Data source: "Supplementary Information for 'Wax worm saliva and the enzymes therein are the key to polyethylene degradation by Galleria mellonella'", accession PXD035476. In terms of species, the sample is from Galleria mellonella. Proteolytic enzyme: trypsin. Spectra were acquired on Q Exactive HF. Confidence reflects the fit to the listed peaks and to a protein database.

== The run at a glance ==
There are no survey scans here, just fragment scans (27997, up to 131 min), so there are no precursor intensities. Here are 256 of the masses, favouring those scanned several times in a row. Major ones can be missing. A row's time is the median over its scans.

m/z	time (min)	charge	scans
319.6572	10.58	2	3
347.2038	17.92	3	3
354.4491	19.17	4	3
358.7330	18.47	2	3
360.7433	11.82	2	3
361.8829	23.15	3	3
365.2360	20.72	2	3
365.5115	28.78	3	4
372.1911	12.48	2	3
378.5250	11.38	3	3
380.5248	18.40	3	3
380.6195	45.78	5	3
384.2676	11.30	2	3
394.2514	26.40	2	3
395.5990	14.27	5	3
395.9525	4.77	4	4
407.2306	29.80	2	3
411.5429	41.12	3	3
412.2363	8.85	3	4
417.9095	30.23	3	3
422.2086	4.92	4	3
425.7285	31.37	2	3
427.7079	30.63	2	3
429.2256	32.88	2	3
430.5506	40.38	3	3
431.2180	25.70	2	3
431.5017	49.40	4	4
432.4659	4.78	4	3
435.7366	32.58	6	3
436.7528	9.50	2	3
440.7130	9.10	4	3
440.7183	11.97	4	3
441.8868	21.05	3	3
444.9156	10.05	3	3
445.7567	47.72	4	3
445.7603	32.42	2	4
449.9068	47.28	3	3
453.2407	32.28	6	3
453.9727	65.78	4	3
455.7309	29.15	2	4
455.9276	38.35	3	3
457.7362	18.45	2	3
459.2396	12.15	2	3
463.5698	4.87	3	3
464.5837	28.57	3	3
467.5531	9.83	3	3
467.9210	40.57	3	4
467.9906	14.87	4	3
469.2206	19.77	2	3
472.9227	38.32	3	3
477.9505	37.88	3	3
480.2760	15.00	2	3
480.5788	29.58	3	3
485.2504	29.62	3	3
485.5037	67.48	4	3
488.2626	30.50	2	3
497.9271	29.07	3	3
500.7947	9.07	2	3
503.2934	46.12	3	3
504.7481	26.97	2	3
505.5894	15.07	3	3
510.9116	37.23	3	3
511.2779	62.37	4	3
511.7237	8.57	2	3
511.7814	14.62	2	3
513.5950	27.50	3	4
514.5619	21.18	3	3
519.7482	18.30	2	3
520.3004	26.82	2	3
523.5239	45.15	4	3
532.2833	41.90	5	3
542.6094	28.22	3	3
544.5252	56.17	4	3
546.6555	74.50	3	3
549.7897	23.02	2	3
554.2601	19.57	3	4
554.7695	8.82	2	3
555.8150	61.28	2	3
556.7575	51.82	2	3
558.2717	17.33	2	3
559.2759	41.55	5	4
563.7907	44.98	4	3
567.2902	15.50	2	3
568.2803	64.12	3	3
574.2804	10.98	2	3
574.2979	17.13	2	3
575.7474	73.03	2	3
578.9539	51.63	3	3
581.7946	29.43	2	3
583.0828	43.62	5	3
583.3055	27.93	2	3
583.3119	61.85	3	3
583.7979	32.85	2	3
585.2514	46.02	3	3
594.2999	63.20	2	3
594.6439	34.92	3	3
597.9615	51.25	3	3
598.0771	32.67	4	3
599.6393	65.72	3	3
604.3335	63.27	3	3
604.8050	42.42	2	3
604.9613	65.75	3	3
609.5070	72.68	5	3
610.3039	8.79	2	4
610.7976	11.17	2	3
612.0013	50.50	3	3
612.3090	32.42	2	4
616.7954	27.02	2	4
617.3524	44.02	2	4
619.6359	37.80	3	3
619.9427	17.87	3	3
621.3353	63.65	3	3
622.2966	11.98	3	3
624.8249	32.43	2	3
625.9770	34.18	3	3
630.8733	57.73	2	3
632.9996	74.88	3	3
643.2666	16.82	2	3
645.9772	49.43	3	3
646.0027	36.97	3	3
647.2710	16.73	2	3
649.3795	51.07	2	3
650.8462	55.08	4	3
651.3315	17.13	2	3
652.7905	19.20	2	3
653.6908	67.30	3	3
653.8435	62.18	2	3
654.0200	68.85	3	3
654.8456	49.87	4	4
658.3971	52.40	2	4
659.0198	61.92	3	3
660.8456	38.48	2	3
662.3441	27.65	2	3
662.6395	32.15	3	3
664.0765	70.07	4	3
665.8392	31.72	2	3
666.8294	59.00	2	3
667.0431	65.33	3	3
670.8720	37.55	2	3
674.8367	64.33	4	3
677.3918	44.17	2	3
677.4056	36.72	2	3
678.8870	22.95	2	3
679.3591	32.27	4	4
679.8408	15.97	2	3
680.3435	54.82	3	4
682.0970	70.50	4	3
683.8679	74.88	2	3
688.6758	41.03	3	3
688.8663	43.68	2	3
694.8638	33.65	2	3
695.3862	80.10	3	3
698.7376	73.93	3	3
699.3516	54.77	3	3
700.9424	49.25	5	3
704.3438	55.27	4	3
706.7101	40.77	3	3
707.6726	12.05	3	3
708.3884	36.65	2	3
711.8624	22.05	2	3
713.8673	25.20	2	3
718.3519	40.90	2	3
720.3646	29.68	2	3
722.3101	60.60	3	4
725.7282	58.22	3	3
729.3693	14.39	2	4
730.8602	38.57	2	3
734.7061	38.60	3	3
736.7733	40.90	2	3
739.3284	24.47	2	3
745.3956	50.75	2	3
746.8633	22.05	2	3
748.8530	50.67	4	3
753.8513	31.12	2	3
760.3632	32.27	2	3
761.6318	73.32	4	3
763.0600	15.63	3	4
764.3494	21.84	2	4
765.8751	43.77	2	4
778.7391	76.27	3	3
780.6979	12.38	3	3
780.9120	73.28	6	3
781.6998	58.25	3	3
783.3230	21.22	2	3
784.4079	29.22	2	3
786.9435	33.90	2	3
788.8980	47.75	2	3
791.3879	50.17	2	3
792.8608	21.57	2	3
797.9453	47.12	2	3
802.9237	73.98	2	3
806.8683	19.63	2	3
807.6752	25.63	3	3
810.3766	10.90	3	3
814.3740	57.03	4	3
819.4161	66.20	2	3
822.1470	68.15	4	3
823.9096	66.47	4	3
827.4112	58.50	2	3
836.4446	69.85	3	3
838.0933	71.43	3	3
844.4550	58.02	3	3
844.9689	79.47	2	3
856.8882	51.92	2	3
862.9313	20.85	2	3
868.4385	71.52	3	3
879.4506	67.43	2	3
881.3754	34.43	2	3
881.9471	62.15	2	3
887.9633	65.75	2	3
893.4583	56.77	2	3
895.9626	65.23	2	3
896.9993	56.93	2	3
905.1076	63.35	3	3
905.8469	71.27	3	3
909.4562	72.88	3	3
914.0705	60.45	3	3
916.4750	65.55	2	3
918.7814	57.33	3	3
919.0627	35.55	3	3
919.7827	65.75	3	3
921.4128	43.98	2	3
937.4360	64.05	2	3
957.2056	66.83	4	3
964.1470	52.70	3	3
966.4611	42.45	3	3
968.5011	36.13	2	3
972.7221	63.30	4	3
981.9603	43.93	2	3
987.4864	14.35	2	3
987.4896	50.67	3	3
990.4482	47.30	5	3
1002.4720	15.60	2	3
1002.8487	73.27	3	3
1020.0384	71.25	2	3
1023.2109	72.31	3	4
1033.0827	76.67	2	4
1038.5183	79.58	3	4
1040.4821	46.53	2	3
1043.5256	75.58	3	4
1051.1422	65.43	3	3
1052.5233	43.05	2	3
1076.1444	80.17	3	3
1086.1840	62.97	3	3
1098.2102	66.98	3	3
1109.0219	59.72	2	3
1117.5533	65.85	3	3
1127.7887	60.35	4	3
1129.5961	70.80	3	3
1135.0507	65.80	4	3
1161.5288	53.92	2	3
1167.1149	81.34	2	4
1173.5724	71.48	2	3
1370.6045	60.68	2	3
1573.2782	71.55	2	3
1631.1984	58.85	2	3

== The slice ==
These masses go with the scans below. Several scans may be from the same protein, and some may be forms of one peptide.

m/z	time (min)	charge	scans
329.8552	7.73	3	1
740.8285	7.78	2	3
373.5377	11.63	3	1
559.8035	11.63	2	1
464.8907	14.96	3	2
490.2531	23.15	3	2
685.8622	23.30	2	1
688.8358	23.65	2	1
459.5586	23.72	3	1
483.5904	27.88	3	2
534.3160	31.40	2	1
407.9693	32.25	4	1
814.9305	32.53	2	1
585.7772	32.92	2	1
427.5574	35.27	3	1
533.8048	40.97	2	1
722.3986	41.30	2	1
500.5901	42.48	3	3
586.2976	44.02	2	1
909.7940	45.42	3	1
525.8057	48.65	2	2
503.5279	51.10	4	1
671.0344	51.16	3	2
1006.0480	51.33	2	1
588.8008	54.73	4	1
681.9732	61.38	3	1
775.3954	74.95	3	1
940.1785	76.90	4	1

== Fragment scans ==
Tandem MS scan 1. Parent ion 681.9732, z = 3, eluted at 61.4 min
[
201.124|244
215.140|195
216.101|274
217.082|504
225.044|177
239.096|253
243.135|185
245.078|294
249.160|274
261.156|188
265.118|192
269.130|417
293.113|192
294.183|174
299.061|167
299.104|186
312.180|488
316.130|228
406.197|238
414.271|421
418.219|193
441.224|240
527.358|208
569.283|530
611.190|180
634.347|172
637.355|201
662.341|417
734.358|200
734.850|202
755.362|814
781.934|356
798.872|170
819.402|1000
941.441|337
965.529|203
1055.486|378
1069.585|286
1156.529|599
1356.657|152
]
Candidate: DEWEQSITNWWQEHR [0.99]
Peak assignments:
[
201.124|244 (?)
215.140|195 (?)
216.101|274 (?)
217.082|504 (a2)
225.044|177 (?)
239.096|253 (?)
243.135|185 (?)
245.078|294 (b2)
249.160|274 (?)
261.156|188 (?)
265.118|192 (?)
269.130|417 (?)
293.113|192 (?)
294.183|174 (?)
299.061|167 (?)
299.104|186 (?)
312.180|488 (y2)
316.130|228 (?)
406.197|238 (?)
414.271|421 (?)
418.219|193 (?)
441.224|240 (y3)
527.358|208 (?)
569.283|530 (y4)
611.190|180 (?)
634.347|172 (?)
637.355|201 (?)
662.341|417 (?)
734.358|200 (?)
734.850|202 (?)
755.362|814 (y5)
781.934|356 (?)
798.872|170 (y12-NH3^2)
819.402|1000 (?)
941.441|337 (y6)
965.529|203 (?)
1055.486|378 (y7)
1069.585|286 (?)
1156.529|599 (y8)
1356.657|152 (y10)
]

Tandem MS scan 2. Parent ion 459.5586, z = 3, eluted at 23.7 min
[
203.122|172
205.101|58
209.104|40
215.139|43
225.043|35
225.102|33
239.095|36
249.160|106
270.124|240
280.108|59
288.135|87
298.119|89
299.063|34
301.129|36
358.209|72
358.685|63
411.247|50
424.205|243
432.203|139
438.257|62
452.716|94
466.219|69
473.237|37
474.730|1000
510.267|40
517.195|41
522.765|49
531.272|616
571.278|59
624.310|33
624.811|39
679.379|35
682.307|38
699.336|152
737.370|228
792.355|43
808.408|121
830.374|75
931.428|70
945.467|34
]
Candidate: EWITMQRPC[+57.0215]R [0.99]
Peak assignments:
[
203.122|172 (?)
205.101|58 (?)
209.104|40 (?)
215.139|43 (int. IT)
225.043|35 (?)
225.102|33 (?)
239.095|36 (?)
249.160|106 (?)
270.124|240 (?)
280.108|59 (?)
288.135|87 (a2)
298.119|89 (b2-H2O)
299.063|34 (?)
301.129|36 (?)
358.209|72 (?)
358.685|63 (y5^2)
411.247|50 (?)
424.205|243 (y6^2)
432.203|139 (y3)
438.257|62 (?)
452.716|94 (?)
466.219|69 (y7-NH3^2)
473.237|37 (b7^2)
474.730|1000 (y7^2)
510.267|40 (?)
517.195|41 (?)
522.765|49 (?)
531.272|616 (y8^2)
571.278|59 (y4-NH3)
624.310|33 (y9^2)
624.811|39 (y9^2 13C)
679.379|35 (?)
682.307|38 (?)
699.336|152 (y5-NH3)
737.370|228 (?)
792.355|43 (?)
808.408|121 (?)
830.374|75 (y6-NH3)
931.428|70 (y7-NH3)
945.467|34 (b7)
]

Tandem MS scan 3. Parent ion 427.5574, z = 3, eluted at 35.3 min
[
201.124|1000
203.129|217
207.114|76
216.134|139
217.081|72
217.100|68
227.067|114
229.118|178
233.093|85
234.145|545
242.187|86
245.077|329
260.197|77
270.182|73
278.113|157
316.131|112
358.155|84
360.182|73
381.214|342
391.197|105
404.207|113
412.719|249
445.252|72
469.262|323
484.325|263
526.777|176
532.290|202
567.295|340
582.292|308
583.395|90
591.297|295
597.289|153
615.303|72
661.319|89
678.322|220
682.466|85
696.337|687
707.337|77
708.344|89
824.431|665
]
Candidate: VEDIKEWFSK [0.99]
Peak assignments:
[
201.124|1000 (a2)
203.129|217 (?)
207.114|76 (?)
216.134|139 (y2-H2O)
217.081|72 (int. ED-CO)
217.100|68 (?)
227.067|114 (int. ED-H2O)
229.118|178 (b2)
233.093|85 (?)
234.145|545 (y2)
242.187|86 (int. IK)
245.077|329 (int. ED)
260.197|77 (?)
270.182|73 (?)
278.113|157 (?)
316.131|112 (int. EW)
358.155|84 (?)
360.182|73 (?)
381.214|342 (y3)
391.197|105 (?)
404.207|113 (y6-NH3^2)
412.719|249 (y6^2)
445.252|72 (?)
469.262|323 (y7^2)
484.325|263 (?)
526.777|176 (y8^2)
532.290|202 (?)
567.295|340 (y4)
582.292|308 (y9-H2O^2)
583.395|90 (?)
591.297|295 (y9^2)
597.289|153 (?)
615.303|72 (?)
661.319|89 (?)
678.322|220 (y5-H2O)
682.466|85 (?)
696.337|687 (y5)
707.337|77 (?)
708.344|89 (?)
824.431|665 (y6)
]

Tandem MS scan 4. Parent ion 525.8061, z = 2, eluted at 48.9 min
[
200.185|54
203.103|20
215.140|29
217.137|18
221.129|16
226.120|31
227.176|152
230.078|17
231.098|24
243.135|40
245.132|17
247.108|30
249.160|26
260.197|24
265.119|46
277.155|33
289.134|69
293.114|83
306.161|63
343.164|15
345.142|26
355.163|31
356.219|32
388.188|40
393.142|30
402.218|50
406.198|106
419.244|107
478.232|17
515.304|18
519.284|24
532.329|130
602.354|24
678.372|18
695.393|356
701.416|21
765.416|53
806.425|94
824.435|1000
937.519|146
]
Candidate: LIEYLLMR [0.99]
Peak assignments:
[
200.185|54 (?)
203.103|20 (?)
215.140|29 (int. IE-CO)
217.137|18 (int. LM-CO)
221.129|16 (?)
226.120|31 (?)
227.176|152 (b2)
230.078|17 (?)
231.098|24 (?)
243.135|40 (int. IE)
245.132|17 (int. LM)
247.108|30 (?)
249.160|26 (int. YL-CO)
260.197|24 (?)
265.119|46 (int. EY-CO)
277.155|33 (int. YL)
289.134|69 (y2-NH3)
293.114|83 (int. EY)
306.161|63 (y2)
343.164|15 (?)
345.142|26 (?)
355.163|31 (?)
356.219|32 (b3)
388.188|40 (int. IEY-H2O)
393.142|30 (?)
402.218|50 (y3-NH3)
406.198|106 (int. IEY)
419.244|107 (y3)
478.232|17 (?)
515.304|18 (y4-NH3)
519.284|24 (b4)
532.329|130 (y4)
602.354|24 (?)
678.372|18 (y5-NH3)
695.393|356 (y5)
701.416|21 (?)
765.416|53 (?)
806.425|94 (y6-H2O)
824.435|1000 (y6)
937.519|146 (y7)
]

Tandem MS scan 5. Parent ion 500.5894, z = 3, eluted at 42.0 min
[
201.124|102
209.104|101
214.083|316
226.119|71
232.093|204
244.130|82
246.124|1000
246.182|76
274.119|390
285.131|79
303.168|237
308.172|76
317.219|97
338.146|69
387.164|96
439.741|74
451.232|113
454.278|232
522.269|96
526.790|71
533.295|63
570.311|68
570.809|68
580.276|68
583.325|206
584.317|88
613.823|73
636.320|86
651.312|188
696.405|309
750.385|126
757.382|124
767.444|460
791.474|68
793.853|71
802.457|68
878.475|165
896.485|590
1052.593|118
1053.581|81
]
Candidate: SWSSGVEALEHAVK [0.99]
Peak assignments:
[
201.124|102 (?)
209.104|101 (int. HA)
214.083|316 (int. SSG-H2O)
226.119|71 (int. SGV-H2O)
232.093|204 (int. SSG)
244.130|82 (int. SGV)
246.124|1000 (a2)
246.182|76 (y2)
274.119|390 (b2)
285.131|79 (?)
303.168|237 (?)
308.172|76 (int. HAV)
317.219|97 (y3)
338.146|69 (int. EHA)
387.164|96 (?)
439.741|74 (y8-H2O^2)
451.232|113 (int. ALEH)
454.278|232 (y4)
522.269|96 (?)
526.790|71 (y10^2)
533.295|63 (?)
570.311|68 (y11^2)
570.809|68 (y11^2 13C)
580.276|68 (?)
583.325|206 (y5)
584.317|88 (?)
613.823|73 (y12^2)
636.320|86 (?)
651.312|188 (?)
696.405|309 (y6)
750.385|126 (precursor^2)
757.382|124 (?)
767.444|460 (y7)
791.474|68 (?)
793.853|71 (?)
802.457|68 (?)
878.475|165 (y8-H2O)
896.485|590 (y8)
1052.593|118 (?)
1053.581|81 (?)
]

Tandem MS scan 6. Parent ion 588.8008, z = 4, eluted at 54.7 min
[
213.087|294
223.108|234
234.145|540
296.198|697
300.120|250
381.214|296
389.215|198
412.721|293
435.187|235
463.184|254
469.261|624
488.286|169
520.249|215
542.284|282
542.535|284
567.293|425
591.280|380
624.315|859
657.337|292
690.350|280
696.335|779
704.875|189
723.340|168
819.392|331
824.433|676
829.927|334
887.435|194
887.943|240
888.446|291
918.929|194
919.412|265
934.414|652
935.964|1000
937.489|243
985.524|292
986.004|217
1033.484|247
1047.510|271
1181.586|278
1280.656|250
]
Relative to scan 3, the neutral mass is about 1071.52 Da heavier. The peaks in common include scan 3's y2, y3, y4, y5, y6, y6^2 and y7^2.
Candidate: DAPVVPDSYKVEDIKEWFSK [0.99]
Peak assignments:
[
213.087|294 (int. PD)
223.108|234 (?)
234.145|540 (y2)
296.198|697 (int. PVV)
300.120|250 (int. PDS)
381.214|296 (y3)
389.215|198 (?)
412.721|293 (y6^2)
435.187|235 (?)
463.184|254 (int. PDSY)
469.261|624 (y7^2)
488.286|169 (?)
520.249|215 (?)
542.284|282 (y18^4)
542.535|284 (y18^4 13C)
567.293|425 (y4)
591.280|380 (int. PDSYK)
624.315|859 (y15^3)
657.337|292 (y16^3)
690.350|280 (int. PDSYKV)
696.335|779 (y5)
704.875|189 (y11^2)
723.340|168 (?)
819.392|331 (?)
824.433|676 (y6)
829.927|334 (y13^2)
887.435|194 (y14^2)
887.943|240 (y14^2 13C)
888.446|291 (y14^2 13C2)
918.929|194 (?)
919.412|265 (?)
934.414|652 (?)
935.964|1000 (y15^2)
937.489|243 (?)
985.524|292 (?)
986.004|217 (?)
1033.484|247 (?)
1047.510|271 (?)
1181.586|278 (y9)
1280.656|250 (y10)
]

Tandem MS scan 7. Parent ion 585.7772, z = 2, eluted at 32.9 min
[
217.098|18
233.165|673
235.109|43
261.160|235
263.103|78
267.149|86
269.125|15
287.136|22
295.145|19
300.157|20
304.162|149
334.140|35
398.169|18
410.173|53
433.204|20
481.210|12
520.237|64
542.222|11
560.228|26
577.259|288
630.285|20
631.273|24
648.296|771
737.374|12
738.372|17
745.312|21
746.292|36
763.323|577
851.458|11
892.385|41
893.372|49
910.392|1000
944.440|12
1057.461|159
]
Candidate: LFFDAGSEER [0.99]
Peak assignments:
[
217.098|18 (?)
233.165|673 (a2)
235.109|43 (int. FD-CO)
261.160|235 (b2)
263.103|78 (int. FD)
267.149|86 (int. FF-CO)
269.125|15 (?)
287.136|22 (y2-NH3)
295.145|19 (int. FF)
300.157|20 (?)
304.162|149 (y2)
334.140|35 (int. FDA)
398.169|18 (?)
410.173|53 (int. FFD)
433.204|20 (y3)
481.210|12 (int. FFDA)
520.237|64 (y4)
542.222|11 (?)
560.228|26 (y5-NH3)
577.259|288 (y5)
630.285|20 (y6-H2O)
631.273|24 (y6-NH3)
648.296|771 (y6)
737.374|12 (?)
738.372|17 (?)
745.312|21 (y7-H2O)
746.292|36 (y7-NH3)
763.323|577 (y7)
851.458|11 (?)
892.385|41 (y8-H2O)
893.372|49 (y8-NH3)
910.392|1000 (y8)
944.440|12 (?)
1057.461|159 (y9)
]

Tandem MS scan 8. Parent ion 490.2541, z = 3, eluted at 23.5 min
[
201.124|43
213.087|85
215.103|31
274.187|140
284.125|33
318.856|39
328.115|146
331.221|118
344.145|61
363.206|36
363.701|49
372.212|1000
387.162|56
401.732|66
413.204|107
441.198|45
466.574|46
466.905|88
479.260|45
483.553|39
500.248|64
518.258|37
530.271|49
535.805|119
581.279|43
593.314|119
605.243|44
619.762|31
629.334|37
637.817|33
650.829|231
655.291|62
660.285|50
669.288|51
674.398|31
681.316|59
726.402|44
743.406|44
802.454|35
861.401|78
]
Candidate: APDDLVDPVTDRR [0.99]
Peak assignments:
[
201.124|43 (int. VT)
213.087|85 (int. PD)
215.103|31 (int. VD)
274.187|140 (?)
284.125|33 (b3)
318.856|39 (?)
328.115|146 (int. PDD)
331.221|118 (y2)
344.145|61 (int. DDL)
363.206|36 (y6-H2O^2)
363.701|49 (y6-NH3^2)
372.212|1000 (y6^2)
387.162|56 (?)
401.732|66 (?)
413.204|107 (int. DPVT)
441.198|45 (int. PDDL)
466.574|46 (y12^3)
466.905|88 (?)
479.260|45 (y8^2)
483.553|39 (?)
500.248|64 (?)
518.258|37 (?)
530.271|49 (y4-NH3)
535.805|119 (y9^2)
581.279|43 (?)
593.314|119 (y10^2)
605.243|44 (?)
619.762|31 (?)
629.334|37 (y5-NH3)
637.817|33 (?)
650.829|231 (y11^2)
655.291|62 (int. PDDLVD)
660.285|50 (?)
669.288|51 (?)
674.398|31 (?)
681.316|59 (?)
726.402|44 (?)
743.406|44 (?)
802.454|35 (?)
861.401|78 (?)
]

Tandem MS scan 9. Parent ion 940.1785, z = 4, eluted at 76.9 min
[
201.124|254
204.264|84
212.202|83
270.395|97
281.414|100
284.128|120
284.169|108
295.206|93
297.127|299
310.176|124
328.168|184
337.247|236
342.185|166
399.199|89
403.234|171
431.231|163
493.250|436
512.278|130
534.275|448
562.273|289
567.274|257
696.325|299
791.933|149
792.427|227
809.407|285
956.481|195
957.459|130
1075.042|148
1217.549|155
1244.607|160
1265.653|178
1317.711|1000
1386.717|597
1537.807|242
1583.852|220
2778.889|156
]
Candidate: TVISEC[+57.0215]ESDPNFNDYHLVDYLTGEFLEEQYK at M+3 [0.50]
Peak assignments:
[
201.124|254 (b2)
204.264|84 (?)
212.202|83 (?)
270.395|97 (?)
281.414|100 (?)
284.128|120 (?)
284.169|108 (?)
295.206|93 (?)
297.127|299 (?)
310.176|124 (y2)
328.168|184 (?)
337.247|236 (?)
342.185|166 (?)
399.199|89 (?)
403.234|171 (?)
431.231|163 (?)
493.250|436 (?)
512.278|130 (b5-H2O)
534.275|448 (?)
562.273|289 (?)
567.274|257 (y4)
696.325|299 (y5)
791.933|149 (?)
792.427|227 (?)
809.407|285 (y6)
956.481|195 (y7)
957.459|130 (?)
1075.042|148 (?)
1217.549|155 (?)
1244.607|160 (?)
1265.653|178 (?)
1317.711|1000 (?)
1386.717|597 (?)
1537.807|242 (?)
1583.852|220 (?)
2778.889|156 (?)
]

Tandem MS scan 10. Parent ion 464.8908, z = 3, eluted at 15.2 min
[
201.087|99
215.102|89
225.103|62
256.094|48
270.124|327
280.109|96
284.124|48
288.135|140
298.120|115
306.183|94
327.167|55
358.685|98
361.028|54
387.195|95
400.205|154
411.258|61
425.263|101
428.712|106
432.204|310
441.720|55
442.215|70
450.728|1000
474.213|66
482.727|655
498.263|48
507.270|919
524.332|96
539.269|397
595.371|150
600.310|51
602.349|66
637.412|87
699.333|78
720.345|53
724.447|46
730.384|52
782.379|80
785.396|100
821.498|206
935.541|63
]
Against scan 2, the neutral mass is about 16.00 Da heavier. Recurring here: scan 2's y3 and y5^2. Shifted by that mass, divided by the ion's charge: scan 2's y7^2 to 482.727, y8^2 to 539.269.
Candidate: EWITM[+15.9949]QRPC[+57.0215]R [0.90]
Peak assignments:
[
201.087|99 (?)
215.102|89 (?)
225.103|62 (?)
256.094|48 (?)
270.124|327 (?)
280.109|96 (?)
284.124|48 (?)
288.135|140 (a2)
298.120|115 (b2-H2O)
306.183|94 (?)
327.167|55 (?)
358.685|98 (y5^2)
361.028|54 (?)
387.195|95 (?)
400.205|154 (?)
411.258|61 (?)
425.263|101 (?)
428.712|106 (?)
432.204|310 (y3)
441.720|55 (?)
442.215|70 (?)
450.728|1000 (y7-CH4SO^2)
474.213|66 (y7-NH3^2)
482.727|655 (y7^2)
498.263|48 (?)
507.270|919 (y8-CH4SO^2)
524.332|96 (?)
539.269|397 (y8^2)
595.371|150 (?)
600.310|51 (?)
602.349|66 (?)
637.412|87 (?)
699.333|78 (y5-NH3)
720.345|53 (?)
724.447|46 (?)
730.384|52 (?)
782.379|80 (?)
785.396|100 (?)
821.498|206 (?)
935.541|63 (?)
]

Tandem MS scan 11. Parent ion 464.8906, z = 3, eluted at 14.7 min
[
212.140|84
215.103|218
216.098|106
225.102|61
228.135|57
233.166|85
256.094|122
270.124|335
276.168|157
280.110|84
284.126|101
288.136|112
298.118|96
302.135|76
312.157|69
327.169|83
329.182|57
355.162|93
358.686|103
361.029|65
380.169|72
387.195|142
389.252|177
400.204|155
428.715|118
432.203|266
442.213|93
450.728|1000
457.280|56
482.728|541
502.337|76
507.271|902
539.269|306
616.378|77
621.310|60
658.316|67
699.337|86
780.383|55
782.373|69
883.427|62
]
Same precursor as scan 10. The peaks in common include scan 10's y3, y5^2, y7^2 and y8^2.
Candidate: EWITM[+15.9949]QRPC[+57.0215]R [0.90]
Peak assignments:
[
212.140|84 (?)
215.103|218 (?)
216.098|106 (?)
225.102|61 (?)
228.135|57 (?)
233.166|85 (?)
256.094|122 (?)
270.124|335 (?)
276.168|157 (?)
280.110|84 (?)
284.126|101 (?)
288.136|112 (a2)
298.118|96 (b2-H2O)
302.135|76 (?)
312.157|69 (?)
327.169|83 (?)
329.182|57 (?)
355.162|93 (?)
358.686|103 (y5^2)
361.029|65 (?)
380.169|72 (?)
387.195|142 (?)
389.252|177 (?)
400.204|155 (?)
428.715|118 (?)
432.203|266 (y3)
442.213|93 (?)
450.728|1000 (y7-CH4SO^2)
457.280|56 (?)
482.728|541 (y7^2)
502.337|76 (?)
507.271|902 (y8-CH4SO^2)
539.269|306 (y8^2)
616.378|77 (?)
621.310|60 (?)
658.316|67 (?)
699.337|86 (y5-NH3)
780.383|55 (?)
782.373|69 (?)
883.427|62 (?)
]

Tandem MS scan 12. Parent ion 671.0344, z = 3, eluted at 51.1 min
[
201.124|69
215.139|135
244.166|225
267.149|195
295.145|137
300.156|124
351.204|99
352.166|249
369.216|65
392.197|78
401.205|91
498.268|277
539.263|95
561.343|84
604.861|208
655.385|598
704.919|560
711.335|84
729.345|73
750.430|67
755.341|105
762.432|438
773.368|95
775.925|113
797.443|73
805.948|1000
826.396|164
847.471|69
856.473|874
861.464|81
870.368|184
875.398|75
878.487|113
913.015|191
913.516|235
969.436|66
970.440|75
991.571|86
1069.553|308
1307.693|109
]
Candidate: GELTSDVTSLIQIRPPER [0.99]
Peak assignments:
[
201.124|69 (int. VT)
215.139|135 (int. LT)
244.166|225 (?)
267.149|195 (?)
295.145|137 (?)
300.156|124 (b3)
351.204|99 (?)
352.166|249 (?)
369.216|65 (?)
392.197|78 (?)
401.205|91 (b4)
498.268|277 (y4)
539.263|95 (?)
561.343|84 (y9^2)
604.861|208 (y10^2)
655.385|598 (y11^2)
704.919|560 (y12^2)
711.335|84 (?)
729.345|73 (?)
750.430|67 (y6-NH3)
755.341|105 (?)
762.432|438 (y13^2)
773.368|95 (?)
775.925|113 (?)
797.443|73 (?)
805.948|1000 (b15^2)
826.396|164 (?)
847.471|69 (y15-H2O^2)
856.473|874 (y15^2)
861.464|81 (?)
870.368|184 (?)
875.398|75 (?)
878.487|113 (y7-NH3)
913.015|191 (y16^2)
913.516|235 (y16^2 13C)
969.436|66 (?)
970.440|75 (?)
991.571|86 (y8-NH3)
1069.553|308 (?)
1307.693|109 (?)
]

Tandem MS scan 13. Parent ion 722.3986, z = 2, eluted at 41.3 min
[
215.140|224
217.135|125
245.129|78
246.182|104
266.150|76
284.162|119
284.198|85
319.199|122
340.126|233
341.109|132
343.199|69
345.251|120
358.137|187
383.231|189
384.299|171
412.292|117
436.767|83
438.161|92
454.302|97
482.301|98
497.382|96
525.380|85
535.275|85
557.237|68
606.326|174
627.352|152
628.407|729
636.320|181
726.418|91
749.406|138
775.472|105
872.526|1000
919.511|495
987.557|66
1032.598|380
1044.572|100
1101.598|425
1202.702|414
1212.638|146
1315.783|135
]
Candidate: TLQGGDPFPSVVVK [0.99]
Peak assignments:
[
215.140|224 (b2)
217.135|125 (int. PF-CO)
245.129|78 (int. PF)
246.182|104 (y2)
266.150|76 (int. PSV-H2O)
284.162|119 (int. PSV)
284.198|85 (?)
319.199|122 (?)
340.126|233 (?)
341.109|132 (?)
343.199|69 (b3)
345.251|120 (y3)
358.137|187 (int. QGGD)
383.231|189 (int. PSVV)
384.299|171 (?)
412.292|117 (?)
436.767|83 (y8^2)
438.161|92 (?)
454.302|97 (?)
482.301|98 (int. PSVVV)
497.382|96 (?)
525.380|85 (?)
535.275|85 (?)
557.237|68 (?)
606.326|174 (y12-H2O^2)
627.352|152 (int. PFPSVV)
628.407|729 (y6)
636.320|181 (?)
726.418|91 (?)
749.406|138 (?)
775.472|105 (y7)
872.526|1000 (y8)
919.511|495 (?)
987.557|66 (y9)
1032.598|380 (?)
1044.572|100 (y10)
1101.598|425 (y11)
1202.702|414 (?)
1212.638|146 (y12-NH3)
1315.783|135 (?)
]
Looks chimeric with: KIGIIGLITTDTAK, charge 2, m/z 722.45; its peaks: y3 319.199, b4 412.292, b5 525.380, y5 535.275, y6 636.320, y7 749.406, y9 919.511, y10 1032.598, y12 1202.702, y13 1315.783

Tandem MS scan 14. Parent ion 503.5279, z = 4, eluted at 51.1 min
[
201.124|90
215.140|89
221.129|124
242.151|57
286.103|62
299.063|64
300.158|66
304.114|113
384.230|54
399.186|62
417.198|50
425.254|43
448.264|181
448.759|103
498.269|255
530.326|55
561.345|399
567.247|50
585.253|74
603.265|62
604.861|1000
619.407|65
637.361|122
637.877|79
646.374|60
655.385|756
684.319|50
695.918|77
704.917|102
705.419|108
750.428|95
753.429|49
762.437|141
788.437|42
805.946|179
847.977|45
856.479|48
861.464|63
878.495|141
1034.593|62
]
Same neutral mass as scan 12, at another charge and at about the same time. Shared peaks include that scan's b15^2, y4, y9^2, y10^2, y11^2, y12^2, y13^2 and y15^2.
Candidate: GELTSDVTSLIQIRPPER [0.99]
Peak assignments:
[
201.124|90 (int. VT)
215.140|89 (int. LT)
221.129|124 (?)
242.151|57 (int. IQ)
286.103|62 (int. TSD-H2O)
299.063|64 (?)
300.158|66 (b3)
304.114|113 (int. TSD)
384.230|54 (y6^2)
399.186|62 (?)
417.198|50 (int. LTSD)
425.254|43 (?)
448.264|181 (y7^2)
448.759|103 (?)
498.269|255 (y4)
530.326|55 (?)
561.345|399 (y9^2)
567.247|50 (?)
585.253|74 (b6-H2O)
603.265|62 (b6)
604.861|1000 (y10^2)
619.407|65 (?)
637.361|122 (?)
637.877|79 (?)
646.374|60 (y11-H2O^2)
655.385|756 (y11^2)
684.319|50 (b7-H2O)
695.918|77 (y12-H2O^2)
704.917|102 (y12^2)
705.419|108 (y12^2 13C)
750.428|95 (y6-NH3)
753.429|49 (y13-H2O^2)
762.437|141 (y13^2)
788.437|42 (?)
805.946|179 (b15^2)
847.977|45 (?)
856.479|48 (y15^2)
861.464|63 (?)
878.495|141 (y7-NH3)
1034.593|62 (?)
]

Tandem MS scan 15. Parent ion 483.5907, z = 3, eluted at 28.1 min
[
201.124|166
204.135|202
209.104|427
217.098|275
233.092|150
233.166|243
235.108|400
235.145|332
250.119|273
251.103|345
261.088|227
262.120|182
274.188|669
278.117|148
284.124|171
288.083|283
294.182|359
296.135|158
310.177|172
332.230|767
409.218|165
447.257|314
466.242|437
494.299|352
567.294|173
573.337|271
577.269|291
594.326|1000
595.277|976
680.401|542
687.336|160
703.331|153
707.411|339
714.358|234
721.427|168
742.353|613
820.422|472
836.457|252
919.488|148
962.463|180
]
Candidate: HASLGEFIFDK[+57.0215]K [0.40]; HASLGEFIFDKK[+57.0215] [0.35]
The peaks do not settle the modification site.
Peak assignments, assuming the first:
[
201.124|166 (int. SL)
204.135|202 (?)
209.104|427 (b2)
217.098|275 (?)
233.092|150 (?)
233.166|243 (?)
235.108|400 (?)
235.145|332 (?)
250.119|273 (?)
251.103|345 (?)
261.088|227 (?)
262.120|182 (?)
274.188|669 (?)
278.117|148 (?)
284.124|171 (?)
288.083|283 (?)
294.182|359 (?)
296.135|158 (b3)
310.177|172 (?)
332.230|767 (y2)
409.218|165 (b4)
447.257|314 (y3)
466.242|437 (b5)
494.299|352 (?)
567.294|173 (?)
573.337|271 (?)
577.269|291 (b6-H2O)
594.326|1000 (y4)
595.277|976 (?)
680.401|542 (?)
687.336|160 (?)
703.331|153 (?)
707.411|339 (y5)
714.358|234 (a7)
721.427|168 (?)
742.353|613 (b7)
820.422|472 (?)
836.457|252 (?)
919.488|148 (?)
962.463|180 (?)
]

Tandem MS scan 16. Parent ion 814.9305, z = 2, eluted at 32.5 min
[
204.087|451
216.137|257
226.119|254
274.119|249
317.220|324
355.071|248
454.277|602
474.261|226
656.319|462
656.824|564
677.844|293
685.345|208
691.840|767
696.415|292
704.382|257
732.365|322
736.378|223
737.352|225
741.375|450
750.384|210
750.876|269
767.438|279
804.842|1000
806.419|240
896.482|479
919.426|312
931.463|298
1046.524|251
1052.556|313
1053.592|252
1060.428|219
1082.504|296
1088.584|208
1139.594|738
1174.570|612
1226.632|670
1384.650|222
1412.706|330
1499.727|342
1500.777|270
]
Candidate: KSWSSGVEALEHAVK at M+1 [0.99]
Peak assignments:
[
204.087|451 (?)
216.137|257 (b2)
226.119|254 (?)
274.119|249 (int. SW)
317.220|324 (y3)
355.071|248 (?)
454.277|602 (y4)
474.261|226 (?)
656.319|462 (b12^2)
656.824|564 (b12^2 13C)
677.844|293 (?)
685.345|208 (?)
691.840|767 (b13^2)
696.415|292 (y6)
704.382|257 (?)
732.365|322 (b7)
736.378|223 (?)
737.352|225 (?)
741.375|450 (b14^2)
750.384|210 (y14^2)
750.876|269 (?)
767.438|279 (y7)
804.842|1000 (?)
806.419|240 (?)
896.482|479 (y8)
919.426|312 (?)
931.463|298 (?)
1046.524|251 (?)
1052.556|313 (y10)
1053.592|252 (?)
1060.428|219 (?)
1082.504|296 (?)
1088.584|208 (?)
1139.594|738 (y11)
1174.570|612 (b11)
1226.632|670 (y12)
1384.650|222 (?)
1412.706|330 (y13)
1499.727|342 (y14)
1500.777|270 (?)
]

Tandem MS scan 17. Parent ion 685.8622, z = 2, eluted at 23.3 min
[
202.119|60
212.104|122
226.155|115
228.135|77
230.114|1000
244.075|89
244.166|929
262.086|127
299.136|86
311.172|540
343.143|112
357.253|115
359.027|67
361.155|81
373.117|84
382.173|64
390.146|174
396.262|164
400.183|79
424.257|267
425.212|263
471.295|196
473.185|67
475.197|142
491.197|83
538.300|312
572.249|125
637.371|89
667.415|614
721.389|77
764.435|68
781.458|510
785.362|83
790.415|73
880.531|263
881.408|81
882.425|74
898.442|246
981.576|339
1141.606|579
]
Candidate: TQC[+57.0215]TVNPVNIPK [0.99]
Peak assignments:
[
202.119|60 (a2)
212.104|122 (b2-H2O)
226.155|115 (y2-H2O)
228.135|77 (int. NI)
230.114|1000 (b2)
244.075|89 (int. C[+57.0215]T-H2O)
244.166|929 (y2)
262.086|127 (int. C[+57.0215]T)
299.136|86 (?)
311.172|540 (int. VNP)
343.143|112 (int. C[+57.0215]TV-H2O)
357.253|115 (y3)
359.027|67 (?)
361.155|81 (int. C[+57.0215]TV)
373.117|84 (b3-NH3)
382.173|64 (?)
390.146|174 (b3)
396.262|164 (?)
400.183|79 (?)
424.257|267 (int. PVNI)
425.212|263 (?)
471.295|196 (y4)
473.185|67 (b4-H2O)
475.197|142 (int. C[+57.0215]TVN)
491.197|83 (b4)
538.300|312 (?)
572.249|125 (b5-H2O)
637.371|89 (?)
667.415|614 (y6)
721.389|77 (?)
764.435|68 (y7-NH3)
781.458|510 (y7)
785.362|83 (?)
790.415|73 (?)
880.531|263 (y8)
881.408|81 (?)
882.425|74 (b8-H2O)
898.442|246 (?)
981.576|339 (y9)
1141.606|579 (y10)
]

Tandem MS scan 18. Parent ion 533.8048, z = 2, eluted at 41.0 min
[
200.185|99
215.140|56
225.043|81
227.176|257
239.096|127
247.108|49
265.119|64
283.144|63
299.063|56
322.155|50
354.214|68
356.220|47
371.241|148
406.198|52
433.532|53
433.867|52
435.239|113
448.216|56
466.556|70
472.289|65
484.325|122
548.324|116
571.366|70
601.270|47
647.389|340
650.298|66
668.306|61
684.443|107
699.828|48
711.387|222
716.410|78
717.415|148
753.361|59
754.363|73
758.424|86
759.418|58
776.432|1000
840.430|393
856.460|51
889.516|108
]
Against scan 4, the neutral mass is about 16.00 Da heavier. The peaks in common include that scan's b2 and b3. Shifted by that mass: scan 4's y2 to 322.155, y3 to 435.239, y4 to 548.324, y5 to 711.387, y6 to 840.430.
Candidate: LIEYLLM[+15.9949]R [0.99]
Peak assignments:
[
200.185|99 (?)
215.140|56 (?)
225.043|81 (?)
227.176|257 (b2)
239.096|127 (?)
247.108|49 (?)
265.119|64 (?)
283.144|63 (?)
299.063|56 (?)
322.155|50 (y2)
354.214|68 (?)
356.220|47 (b3)
371.241|148 (y3-CH4SO)
406.198|52 (int. IEY)
433.532|53 (?)
433.867|52 (?)
435.239|113 (y3)
448.216|56 (?)
466.556|70 (?)
472.289|65 (?)
484.325|122 (y4-CH4SO)
548.324|116 (y4)
571.366|70 (?)
601.270|47 (?)
647.389|340 (y5-CH4SO)
650.298|66 (?)
668.306|61 (?)
684.443|107 (?)
699.828|48 (?)
711.387|222 (y5)
716.410|78 (?)
717.415|148 (?)
753.361|59 (?)
754.363|73 (?)
758.424|86 (?)
759.418|58 (?)
776.432|1000 (y6-CH4SO)
840.430|393 (y6)
856.460|51 (?)
889.516|108 (y7-CH4SO)
]

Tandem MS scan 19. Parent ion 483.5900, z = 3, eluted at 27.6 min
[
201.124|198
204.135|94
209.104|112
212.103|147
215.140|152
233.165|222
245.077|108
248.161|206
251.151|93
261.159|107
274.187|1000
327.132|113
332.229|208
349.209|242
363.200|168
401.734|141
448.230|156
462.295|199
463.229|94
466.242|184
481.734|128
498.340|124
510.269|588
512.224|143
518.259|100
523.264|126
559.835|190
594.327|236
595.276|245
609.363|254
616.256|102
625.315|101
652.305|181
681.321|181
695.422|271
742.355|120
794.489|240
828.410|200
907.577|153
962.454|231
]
Candidate: HASLGEFIFDKK[+57.0215] [0.40]; HASLGEFIFDK[+57.0215]K [0.35]
The peaks do not settle the modification site.
Peak assignments, assuming the first:
[
201.124|198 (?)
204.135|94 (y1)
209.104|112 (b2)
212.103|147 (?)
215.140|152 (?)
233.165|222 (?)
245.077|108 (?)
248.161|206 (?)
251.151|93 (?)
261.159|107 (?)
274.187|1000 (?)
327.132|113 (?)
332.229|208 (y2)
349.209|242 (?)
363.200|168 (?)
401.734|141 (?)
448.230|156 (b5-H2O)
462.295|199 (?)
463.229|94 (?)
466.242|184 (b5)
481.734|128 (?)
498.340|124 (?)
510.269|588 (?)
512.224|143 (?)
518.259|100 (?)
523.264|126 (?)
559.835|190 (?)
594.327|236 (y4)
595.276|245 (?)
609.363|254 (?)
616.256|102 (?)
625.315|101 (?)
652.305|181 (?)
681.321|181 (?)
695.422|271 (?)
742.355|120 (b7)
794.489|240 (?)
828.410|200 (?)
907.577|153 (?)
962.454|231 (?)
]

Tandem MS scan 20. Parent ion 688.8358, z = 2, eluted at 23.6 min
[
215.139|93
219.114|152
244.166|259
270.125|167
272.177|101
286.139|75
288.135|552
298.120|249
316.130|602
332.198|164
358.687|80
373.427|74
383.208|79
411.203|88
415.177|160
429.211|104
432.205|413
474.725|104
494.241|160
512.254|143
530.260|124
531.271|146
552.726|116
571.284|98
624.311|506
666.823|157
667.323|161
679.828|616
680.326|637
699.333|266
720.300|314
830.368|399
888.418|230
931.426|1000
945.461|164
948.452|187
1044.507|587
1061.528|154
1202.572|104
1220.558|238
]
Same neutral mass as scan 2, at another charge and at about the same time. Recurring here: that scan's b7, y3, y5^2, y7^2, y8^2 and y9^2.
Candidate: EWITMQRPC[+57.0215]R [0.99]
Peak assignments:
[
215.139|93 (int. IT)
219.114|152 (?)
244.166|259 (?)
270.125|167 (?)
272.177|101 (?)
286.139|75 (?)
288.135|552 (a2)
298.120|249 (b2-H2O)
316.130|602 (b2)
332.198|164 (?)
358.687|80 (y5^2)
373.427|74 (?)
383.208|79 (?)
411.203|88 (b3-H2O)
415.177|160 (y3-NH3)
429.211|104 (b3)
432.205|413 (y3)
474.725|104 (y7^2)
494.241|160 (?)
512.254|143 (b4-H2O)
530.260|124 (b4)
531.271|146 (y8^2)
552.726|116 (?)
571.284|98 (y4-NH3)
624.311|506 (y9^2)
666.823|157 (?)
667.323|161 (?)
679.828|616 (precursor-H2O^2)
680.326|637 (precursor-NH3^2)
699.333|266 (y5-NH3)
720.300|314 (?)
830.368|399 (y6-NH3)
888.418|230 (?)
931.426|1000 (y7-NH3)
945.461|164 (b7)
948.452|187 (y7)
1044.507|587 (y8-NH3)
1061.528|154 (y8)
1202.572|104 (?)
1220.558|238 (?)
]

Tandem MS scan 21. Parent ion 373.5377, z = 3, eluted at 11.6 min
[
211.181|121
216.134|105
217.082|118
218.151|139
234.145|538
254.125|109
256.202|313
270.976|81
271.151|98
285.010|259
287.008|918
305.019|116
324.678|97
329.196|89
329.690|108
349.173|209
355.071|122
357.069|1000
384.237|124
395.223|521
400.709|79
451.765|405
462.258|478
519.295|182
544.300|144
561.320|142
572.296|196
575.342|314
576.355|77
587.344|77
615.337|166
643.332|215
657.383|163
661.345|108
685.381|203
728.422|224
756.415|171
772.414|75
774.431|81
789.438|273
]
Candidate: DTINRPGFAK [0.90]
Peak assignments:
[
211.181|121 (?)
216.134|105 (?)
217.082|118 (b2)
218.151|139 (y2)
234.145|538 (?)
254.125|109 (?)
256.202|313 (?)
270.976|81 (?)
271.151|98 (?)
285.010|259 (?)
287.008|918 (?)
305.019|116 (?)
324.678|97 (?)
329.196|89 (?)
329.690|108 (y6-NH3^2)
349.173|209 (?)
355.071|122 (?)
357.069|1000 (?)
384.237|124 (int. INR)
395.223|521 (y7^2)
400.709|79 (?)
451.765|405 (y8^2)
462.258|478 (?)
519.295|182 (y5)
544.300|144 (?)
561.320|142 (?)
572.296|196 (?)
575.342|314 (?)
576.355|77 (?)
587.344|77 (?)
615.337|166 (?)
643.332|215 (?)
657.383|163 (?)
661.345|108 (?)
685.381|203 (?)
728.422|224 (?)
756.415|171 (?)
772.414|75 (y7-NH3)
774.431|81 (?)
789.438|273 (y7)
]

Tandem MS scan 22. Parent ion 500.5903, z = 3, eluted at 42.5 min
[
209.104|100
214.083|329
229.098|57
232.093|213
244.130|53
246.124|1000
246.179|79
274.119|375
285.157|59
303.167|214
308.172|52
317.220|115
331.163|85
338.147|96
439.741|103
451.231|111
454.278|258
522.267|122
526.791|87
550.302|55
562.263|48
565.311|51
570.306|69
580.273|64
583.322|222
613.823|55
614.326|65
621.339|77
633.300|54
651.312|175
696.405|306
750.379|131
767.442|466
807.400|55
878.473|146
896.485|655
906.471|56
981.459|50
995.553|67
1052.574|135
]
Same precursor as scan 5. Recurring here: scan 5's y4, y5, y6, y7, y8, y10^2, y11^2 and y12^2.
Candidate: SWSSGVEALEHAVK [0.99]
Peak assignments:
[
209.104|100 (int. HA)
214.083|329 (int. SSG-H2O)
229.098|57 (?)
232.093|213 (int. SSG)
244.130|53 (int. SGV)
246.124|1000 (a2)
246.179|79 (y2)
274.119|375 (b2)
285.157|59 (?)
303.167|214 (?)
308.172|52 (int. HAV)
317.220|115 (y3)
331.163|85 (int. SSGV)
338.147|96 (int. EHA)
439.741|103 (y8-H2O^2)
451.231|111 (int. ALEH)
454.278|258 (y4)
522.267|122 (?)
526.791|87 (y10^2)
550.302|55 (?)
562.263|48 (?)
565.311|51 (y5-H2O)
570.306|69 (y11^2)
580.273|64 (?)
583.322|222 (y5)
613.823|55 (y12^2)
614.326|65 (y12^2 13C)
621.339|77 (?)
633.300|54 (?)
651.312|175 (?)
696.405|306 (y6)
750.379|131 (precursor^2)
767.442|466 (y7)
807.400|55 (?)
878.473|146 (y8-H2O)
896.485|655 (y8)
906.471|56 (?)
981.459|50 (?)
995.553|67 (y9)
1052.574|135 (y10)
]

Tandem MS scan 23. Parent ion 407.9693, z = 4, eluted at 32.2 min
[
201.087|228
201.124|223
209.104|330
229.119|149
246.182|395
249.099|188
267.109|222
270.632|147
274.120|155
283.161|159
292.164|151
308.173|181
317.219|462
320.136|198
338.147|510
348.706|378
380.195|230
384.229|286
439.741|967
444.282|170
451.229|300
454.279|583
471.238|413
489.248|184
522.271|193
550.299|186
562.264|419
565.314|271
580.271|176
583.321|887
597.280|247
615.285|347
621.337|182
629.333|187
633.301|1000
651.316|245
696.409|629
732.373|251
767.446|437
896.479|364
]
Candidate: KSWSSGVEALEHAVK at M+1 [0.99]
Peak assignments:
[
201.087|228 (int. EA)
201.124|223 (int. VE-CO)
209.104|330 (int. HA)
229.119|149 (int. VE)
246.182|395 (y2)
249.099|188 (int. EH-H2O)
267.109|222 (int. EH)
270.632|147 (?)
274.120|155 (int. SW)
283.161|159 (y5-H2O^2)
292.164|151 (y5^2)
308.173|181 (int. HAV)
317.219|462 (y3)
320.136|198 (int. EHA-H2O)
338.147|510 (int. EHA)
348.706|378 (y6^2)
380.195|230 (int. LEH)
384.229|286 (y7^2)
439.741|967 (y8-H2O^2)
444.282|170 (?)
451.229|300 (int. ALEH)
454.279|583 (y4)
471.238|413 (b4-H2O)
489.248|184 (b4)
522.271|193 (?)
550.299|186 (?)
562.264|419 (?)
565.314|271 (y5-H2O)
580.271|176 (?)
583.321|887 (y5)
597.280|247 (?)
615.285|347 (b6-H2O)
621.337|182 (?)
629.333|187 (?)
633.301|1000 (b6)
651.316|245 (?)
696.409|629 (y6)
732.373|251 (b7)
767.446|437 (y7)
896.479|364 (y8)
]

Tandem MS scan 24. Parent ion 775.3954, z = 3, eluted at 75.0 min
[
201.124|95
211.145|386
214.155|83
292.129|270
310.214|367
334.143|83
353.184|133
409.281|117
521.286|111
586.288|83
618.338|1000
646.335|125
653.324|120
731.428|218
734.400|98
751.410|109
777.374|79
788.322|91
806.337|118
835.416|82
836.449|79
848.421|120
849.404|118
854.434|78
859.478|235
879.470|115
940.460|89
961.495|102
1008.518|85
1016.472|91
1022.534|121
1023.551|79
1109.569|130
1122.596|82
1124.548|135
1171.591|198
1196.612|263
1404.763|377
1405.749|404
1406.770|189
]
Candidate: QIQMEVAASLQYLAMGAHFSK at M+1 [0.90]
Peak assignments:
[
201.124|95 (?)
211.145|386 (?)
214.155|83 (a2)
292.129|270 (?)
310.214|367 (?)
334.143|83 (?)
353.184|133 (b3-NH3)
409.281|117 (?)
521.286|111 (?)
586.288|83 (?)
618.338|1000 (?)
646.335|125 (y6)
653.324|120 (?)
731.428|218 (?)
734.400|98 (?)
751.410|109 (?)
777.374|79 (y7)
788.322|91 (?)
806.337|118 (?)
835.416|82 (?)
836.449|79 (?)
848.421|120 (y8)
849.404|118 (?)
854.434|78 (?)
859.478|235 (?)
879.470|115 (?)
940.460|89 (b9-H2O)
961.495|102 (y9)
1008.518|85 (?)
1016.472|91 (?)
1022.534|121 (?)
1023.551|79 (?)
1109.569|130 (?)
1122.596|82 (?)
1124.548|135 (y10)
1171.591|198 (?)
1196.612|263 (?)
1404.763|377 (?)
1405.749|404 (?)
1406.770|189 (?)
]

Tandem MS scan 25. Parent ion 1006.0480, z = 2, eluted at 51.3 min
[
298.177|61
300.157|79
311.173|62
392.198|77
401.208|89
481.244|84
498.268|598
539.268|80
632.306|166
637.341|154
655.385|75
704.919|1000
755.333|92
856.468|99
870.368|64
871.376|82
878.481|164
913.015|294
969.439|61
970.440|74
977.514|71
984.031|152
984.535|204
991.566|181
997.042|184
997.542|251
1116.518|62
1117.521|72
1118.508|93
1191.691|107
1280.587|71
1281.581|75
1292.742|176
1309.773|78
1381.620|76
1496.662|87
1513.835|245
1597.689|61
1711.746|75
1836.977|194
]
Same neutral mass as scan 12, at another charge and at about the same time. Recurring here: scan 12's b3, b4, y4, y11^2, y12^2, y15^2 and y16^2.
Candidate: GELTSDVTSLIQIRPPER [0.90]
Peak assignments:
[
298.177|61 (?)
300.157|79 (b3)
311.173|62 (?)
392.198|77 (?)
401.208|89 (b4)
481.244|84 (y4-NH3)
498.268|598 (y4)
539.268|80 (?)
632.306|166 (?)
637.341|154 (y5-NH3)
655.385|75 (y11^2)
704.919|1000 (y12^2)
755.333|92 (?)
856.468|99 (y15^2)
870.368|64 (?)
871.376|82 (?)
878.481|164 (y7-NH3)
913.015|294 (y16^2)
969.439|61 (?)
970.440|74 (?)
977.514|71 (?)
984.031|152 (?)
984.535|204 (?)
991.566|181 (y8-NH3)
997.042|184 (precursor-H2O^2)
997.542|251 (precursor-NH3^2)
1116.518|62 (?)
1117.521|72 (?)
1118.508|93 (?)
1191.691|107 (y10-NH3)
1280.587|71 (?)
1281.581|75 (?)
1292.742|176 (y11-NH3)
1309.773|78 (y11)
1381.620|76 (?)
1496.662|87 (?)
1513.835|245 (b14)
1597.689|61 (?)
1711.746|75 (?)
1836.977|194 (b17)
]

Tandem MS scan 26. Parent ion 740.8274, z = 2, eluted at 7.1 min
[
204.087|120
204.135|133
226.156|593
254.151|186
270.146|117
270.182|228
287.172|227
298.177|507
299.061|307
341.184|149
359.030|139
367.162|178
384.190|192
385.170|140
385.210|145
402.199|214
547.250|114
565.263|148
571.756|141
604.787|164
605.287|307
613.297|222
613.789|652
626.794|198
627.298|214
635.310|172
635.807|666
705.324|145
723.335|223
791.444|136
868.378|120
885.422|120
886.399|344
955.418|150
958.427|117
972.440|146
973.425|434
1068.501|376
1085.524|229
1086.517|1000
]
Candidate: no confident match

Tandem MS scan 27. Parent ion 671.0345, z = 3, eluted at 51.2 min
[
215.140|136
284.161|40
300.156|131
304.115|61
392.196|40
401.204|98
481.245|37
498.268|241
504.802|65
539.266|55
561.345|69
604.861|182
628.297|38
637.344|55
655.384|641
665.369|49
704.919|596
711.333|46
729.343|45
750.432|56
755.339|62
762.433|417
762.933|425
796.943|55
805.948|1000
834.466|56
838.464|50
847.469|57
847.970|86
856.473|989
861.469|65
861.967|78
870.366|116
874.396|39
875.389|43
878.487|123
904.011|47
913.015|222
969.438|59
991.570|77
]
The same neutral mass as scan 25, at another charge and at about the same time. The peaks in common include that scan's b3, b4, y4, y11^2, y12^2, y15^2 and y16^2.
Candidate: GELTSDVTSLIQIRPPER [0.99]
Peak assignments:
[
215.140|136 (int. LT)
284.161|40 (?)
300.156|131 (b3)
304.115|61 (int. TSD)
392.196|40 (?)
401.204|98 (b4)
481.245|37 (y4-NH3)
498.268|241 (y4)
504.802|65 (y8^2)
539.266|55 (?)
561.345|69 (y9^2)
604.861|182 (y10^2)
628.297|38 (?)
637.344|55 (y5-NH3)
655.384|641 (y11^2)
665.369|49 (?)
704.919|596 (y12^2)
711.333|46 (?)
729.343|45 (?)
750.432|56 (y6-NH3)
755.339|62 (?)
762.433|417 (y13^2)
762.933|425 (y13^2 13C)
796.943|55 (b15-H2O^2)
805.948|1000 (b15^2)
834.466|56 (?)
838.464|50 (?)
847.469|57 (y15-H2O^2)
847.970|86 (y15-H2O^2 13C)
856.473|989 (y15^2)
861.469|65 (?)
861.967|78 (?)
870.366|116 (?)
874.396|39 (?)
875.389|43 (?)
878.487|123 (y7-NH3)
904.011|47 (y16-H2O^2)
913.015|222 (y16^2)
969.438|59 (?)
991.570|77 (y8-NH3)
]

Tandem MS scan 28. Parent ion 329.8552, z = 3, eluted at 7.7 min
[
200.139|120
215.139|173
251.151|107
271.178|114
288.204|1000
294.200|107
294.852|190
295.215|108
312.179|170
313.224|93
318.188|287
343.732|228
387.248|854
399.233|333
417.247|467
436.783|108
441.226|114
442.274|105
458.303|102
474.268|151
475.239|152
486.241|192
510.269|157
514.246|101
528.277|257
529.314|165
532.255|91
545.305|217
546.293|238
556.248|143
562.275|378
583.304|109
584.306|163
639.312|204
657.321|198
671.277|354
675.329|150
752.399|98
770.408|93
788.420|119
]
Candidate: AKLEEEIR [0.99]
Peak assignments:
[
200.139|120 (b2)
215.139|173 (?)
251.151|107 (?)
271.178|114 (y2-NH3)
288.204|1000 (y2)
294.200|107 (?)
294.852|190 (?)
295.215|108 (b3-H2O)
312.179|170 (?)
313.224|93 (b3)
318.188|287 (?)
343.732|228 (?)
387.248|854 (?)
399.233|333 (y3-H2O)
417.247|467 (y3)
436.783|108 (?)
441.226|114 (?)
442.274|105 (b4)
458.303|102 (?)
474.268|151 (?)
475.239|152 (?)
486.241|192 (?)
510.269|157 (?)
514.246|101 (?)
528.277|257 (y4-H2O)
529.314|165 (?)
532.255|91 (?)
545.305|217 (?)
546.293|238 (y4)
556.248|143 (?)
562.275|378 (?)
583.304|109 (?)
584.306|163 (?)
639.312|204 (?)
657.321|198 (y5-H2O)
671.277|354 (?)
675.329|150 (y5)
752.399|98 (?)
770.408|93 (y6-H2O)
788.420|119 (y6)
]

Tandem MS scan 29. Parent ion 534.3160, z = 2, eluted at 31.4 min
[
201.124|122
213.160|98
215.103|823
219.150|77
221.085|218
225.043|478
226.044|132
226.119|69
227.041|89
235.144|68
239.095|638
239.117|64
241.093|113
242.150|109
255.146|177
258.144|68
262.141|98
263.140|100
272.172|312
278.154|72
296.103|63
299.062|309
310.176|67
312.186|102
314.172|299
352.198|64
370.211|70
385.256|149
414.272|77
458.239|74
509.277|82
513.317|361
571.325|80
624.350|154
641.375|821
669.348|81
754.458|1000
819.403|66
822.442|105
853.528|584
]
Candidate: DVVLQQLPR [0.99]
Peak assignments:
[
201.124|122 (?)
213.160|98 (int. VL)
215.103|823 (b2)
219.150|77 (?)
221.085|218 (?)
225.043|478 (?)
226.044|132 (?)
226.119|69 (?)
227.041|89 (?)
235.144|68 (?)
239.095|638 (?)
239.117|64 (?)
241.093|113 (?)
242.150|109 (int. LQ)
255.146|177 (y2-NH3)
258.144|68 (?)
262.141|98 (?)
263.140|100 (?)
272.172|312 (y2)
278.154|72 (?)
296.103|63 (?)
299.062|309 (?)
310.176|67 (?)
312.186|102 (?)
314.172|299 (b3)
352.198|64 (?)
370.211|70 (int. LQQ)
385.256|149 (y3)
414.272|77 (?)
458.239|74 (?)
509.277|82 (?)
513.317|361 (y4)
571.325|80 (?)
624.350|154 (y5-NH3)
641.375|821 (y5)
669.348|81 (?)
754.458|1000 (y6)
819.403|66 (?)
822.442|105 (?)
853.528|584 (y7)
]

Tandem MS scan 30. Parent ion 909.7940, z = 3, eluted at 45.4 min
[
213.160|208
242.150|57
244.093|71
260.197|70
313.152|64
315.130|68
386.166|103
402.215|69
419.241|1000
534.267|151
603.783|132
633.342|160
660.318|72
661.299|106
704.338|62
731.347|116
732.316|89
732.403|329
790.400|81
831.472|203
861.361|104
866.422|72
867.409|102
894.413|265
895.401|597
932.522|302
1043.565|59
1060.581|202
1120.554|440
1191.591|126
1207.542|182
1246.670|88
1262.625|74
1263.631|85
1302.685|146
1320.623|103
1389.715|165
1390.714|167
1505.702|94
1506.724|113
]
Candidate: QPEVSHAYPTGGLSGGQQTVVVDPFR at M+1 [0.90]
Peak assignments:
[
213.160|208 (?)
242.150|57 (?)
244.093|71 (?)
260.197|70 (?)
313.152|64 (int. PTGG)
315.130|68 (?)
386.166|103 (?)
402.215|69 (y3-NH3)
419.241|1000 (y3)
534.267|151 (y4)
603.783|132 (b12-H2O^2)
633.342|160 (y5)
660.318|72 (b6-H2O)
661.299|106 (b6-NH3)
704.338|62 (b14-NH3^2)
731.347|116 (b7-H2O)
732.316|89 (?)
732.403|329 (y6)
790.400|81 (?)
831.472|203 (y7)
861.361|104 (?)
866.422|72 (?)
867.409|102 (?)
894.413|265 (b8-H2O)
895.401|597 (b8-NH3)
932.522|302 (y8)
1043.565|59 (y9-NH3)
1060.581|202 (y9)
1120.554|440 (?)
1191.591|126 (?)
1207.542|182 (b12-NH3)
1246.670|88 (?)
1262.625|74 (?)
1263.631|85 (?)
1302.685|146 (y12)
1320.623|103 (b13-NH3)
1389.715|165 (y13)
1390.714|167 (y13 13C)
1505.702|94 (?)
1506.724|113 (?)
]

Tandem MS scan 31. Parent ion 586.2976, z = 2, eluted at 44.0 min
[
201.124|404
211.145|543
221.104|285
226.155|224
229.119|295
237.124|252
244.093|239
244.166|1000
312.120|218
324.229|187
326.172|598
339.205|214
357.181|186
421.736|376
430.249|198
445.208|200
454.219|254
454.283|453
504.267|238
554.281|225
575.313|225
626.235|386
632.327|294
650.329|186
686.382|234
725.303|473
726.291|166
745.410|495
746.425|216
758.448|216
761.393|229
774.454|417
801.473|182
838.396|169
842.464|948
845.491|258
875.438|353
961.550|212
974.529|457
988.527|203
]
Candidate: none found

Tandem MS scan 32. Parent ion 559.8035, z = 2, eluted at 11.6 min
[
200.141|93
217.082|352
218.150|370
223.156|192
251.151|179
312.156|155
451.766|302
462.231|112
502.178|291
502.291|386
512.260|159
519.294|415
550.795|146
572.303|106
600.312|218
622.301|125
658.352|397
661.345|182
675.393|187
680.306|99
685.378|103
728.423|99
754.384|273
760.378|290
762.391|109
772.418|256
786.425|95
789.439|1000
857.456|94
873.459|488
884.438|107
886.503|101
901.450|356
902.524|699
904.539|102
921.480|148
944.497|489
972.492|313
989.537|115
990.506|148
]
The same neutral mass as scan 21, in a different charge state and at about the same time. Shared peaks include scan 21's b2, y2, y5, y7 and y8^2.
Candidate: DTINRPGFAK [0.99]
Peak assignments:
[
200.141|93 (y2-H2O)
217.082|352 (b2)
218.150|370 (y2)
223.156|192 (?)
251.151|179 (?)
312.156|155 (b3-H2O)
451.766|302 (y8^2)
462.231|112 (?)
502.178|291 (?)
502.291|386 (y9^2)
512.260|159 (?)
519.294|415 (y5)
550.795|146 (precursor-H2O^2)
572.303|106 (?)
600.312|218 (b5)
622.301|125 (?)
658.352|397 (?)
661.345|182 (?)
675.393|187 (y6)
680.306|99 (?)
685.378|103 (?)
728.423|99 (?)
754.384|273 (b7)
760.378|290 (?)
762.391|109 (?)
772.418|256 (y7-NH3)
786.425|95 (?)
789.439|1000 (y7)
857.456|94 (?)
873.459|488 (a8)
884.438|107 (b8-NH3)
886.503|101 (?)
901.450|356 (b8)
902.524|699 (y8)
904.539|102 (?)
921.480|148 (?)
944.497|489 (a9)
972.492|313 (b9)
989.537|115 (?)
990.506|148 (?)
]

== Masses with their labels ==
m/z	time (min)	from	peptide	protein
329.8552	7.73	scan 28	AKLEEEIR	Moesin/ezrin/radixin homolog 1 (A0ABM3MW35)
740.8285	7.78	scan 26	unknown	-
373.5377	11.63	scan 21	DTINRPGFAK	Ferritin (A0A6J1W8Q2)
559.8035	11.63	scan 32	DTINRPGFAK	Ferritin (A0A6J1W8Q2)
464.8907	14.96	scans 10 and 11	EWITM[+15.9949]QRPC[+57.0215]R	Ferritin (A0A6J1W8Q2)
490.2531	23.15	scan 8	APDDLVDPVTDRR	Moesin/ezrin/radixin homolog 1 (A0ABM3MW35)
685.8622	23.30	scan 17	TQC[+57.0215]TVNPVNIPK	Ferritin (A0A6J1W8Q2)
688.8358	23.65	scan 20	EWITMQRPC[+57.0215]R	Ferritin (A0A6J1W8Q2)
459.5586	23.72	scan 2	EWITMQRPC[+57.0215]R	Ferritin (A0A6J1W8Q2)
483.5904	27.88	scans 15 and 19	HASLGEFIFDK[+57.0215]K (only a guess)	Ferritin (A0A6J1W8Q2), if the peptide is right
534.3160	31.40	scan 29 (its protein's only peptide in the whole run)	DVVLQQLPR	Carboxypeptidase B-like (A0A6J1WLG7) (rests on one peptide)
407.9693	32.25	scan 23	KSWSSGVEALEHAVK at M+1	Ferritin (A0A6J1W8Q2)
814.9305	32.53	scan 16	KSWSSGVEALEHAVK at M+1	Ferritin (A0A6J1W8Q2)
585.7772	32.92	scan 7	LFFDAGSEER	Ferritin (A0A6J1W8Q2)
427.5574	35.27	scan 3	VEDIKEWFSK	Uncharacterized protein LOC113518937 (A0A6J1X2E4)
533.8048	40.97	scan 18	LIEYLLM[+15.9949]R	Ferritin (A0A6J1W8Q2)
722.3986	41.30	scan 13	TLQGGDPFPSVVVK	Uncharacterized protein LOC113518937 (A0A6J1X2E4)
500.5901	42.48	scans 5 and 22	SWSSGVEALEHAVK	Ferritin (A0A6J1W8Q2)
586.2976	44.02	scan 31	unknown	-
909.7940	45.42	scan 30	QPEVSHAYPTGGLSGGQQTVVVDPFR at M+1	Uncharacterized protein LOC113518937 (A0A6J1X2E4)
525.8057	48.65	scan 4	LIEYLLMR	Ferritin (A0A6J1W8Q2)
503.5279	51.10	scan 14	GELTSDVTSLIQIRPPER	Ferritin (A0A6J1W8Q2)
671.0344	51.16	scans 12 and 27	GELTSDVTSLIQIRPPER	Ferritin (A0A6J1W8Q2)
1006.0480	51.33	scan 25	GELTSDVTSLIQIRPPER	Ferritin (A0A6J1W8Q2)
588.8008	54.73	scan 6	DAPVVPDSYKVEDIKEWFSK	Uncharacterized protein LOC113518937 (A0A6J1X2E4)
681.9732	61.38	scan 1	DEWEQSITNWWQEHR	Moesin/ezrin/radixin homolog 1 (A0ABM3MW35)
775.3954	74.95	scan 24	QIQMEVAASLQYLAMGAHFSK at M+1	Ferritin (A0A6J1W8Q2)
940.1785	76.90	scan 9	TVISEC[+57.0215]ESDPNFNDYHLVDYLTGEFLEEQYK at M+3 (uncertain)	Ferritin (A0A6J1W8Q2), if the peptide is right

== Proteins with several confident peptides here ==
- Scans 1, 8 and 28: 3 peptides of Moesin/ezrin/radixin homolog 1 (LOC113522842, A0ABM3MW35). These scans cover residues 155-169, 397-404 and 489-501 of its 569 residues.
- Scans 2, 4, 5, 7, 10, 11, 12, 14, 16, 17, 18, 20, 21, 22, 23, 24, 25, 27 and 32: 9 peptides of Ferritin (LOC113510018, A0A6J1W8Q2). These scans cover residues 21-42, 48-88 and 94-134 of its 211 residues. Scans 9, 15 and 19 may belong here too.
- Scans 3, 6, 13 and 30: 4 peptides of Uncharacterized protein LOC113518937 (LOC113518937, A0A6J1X2E4). These scans cover residues 42-55 and 79-124 of its 130 residues.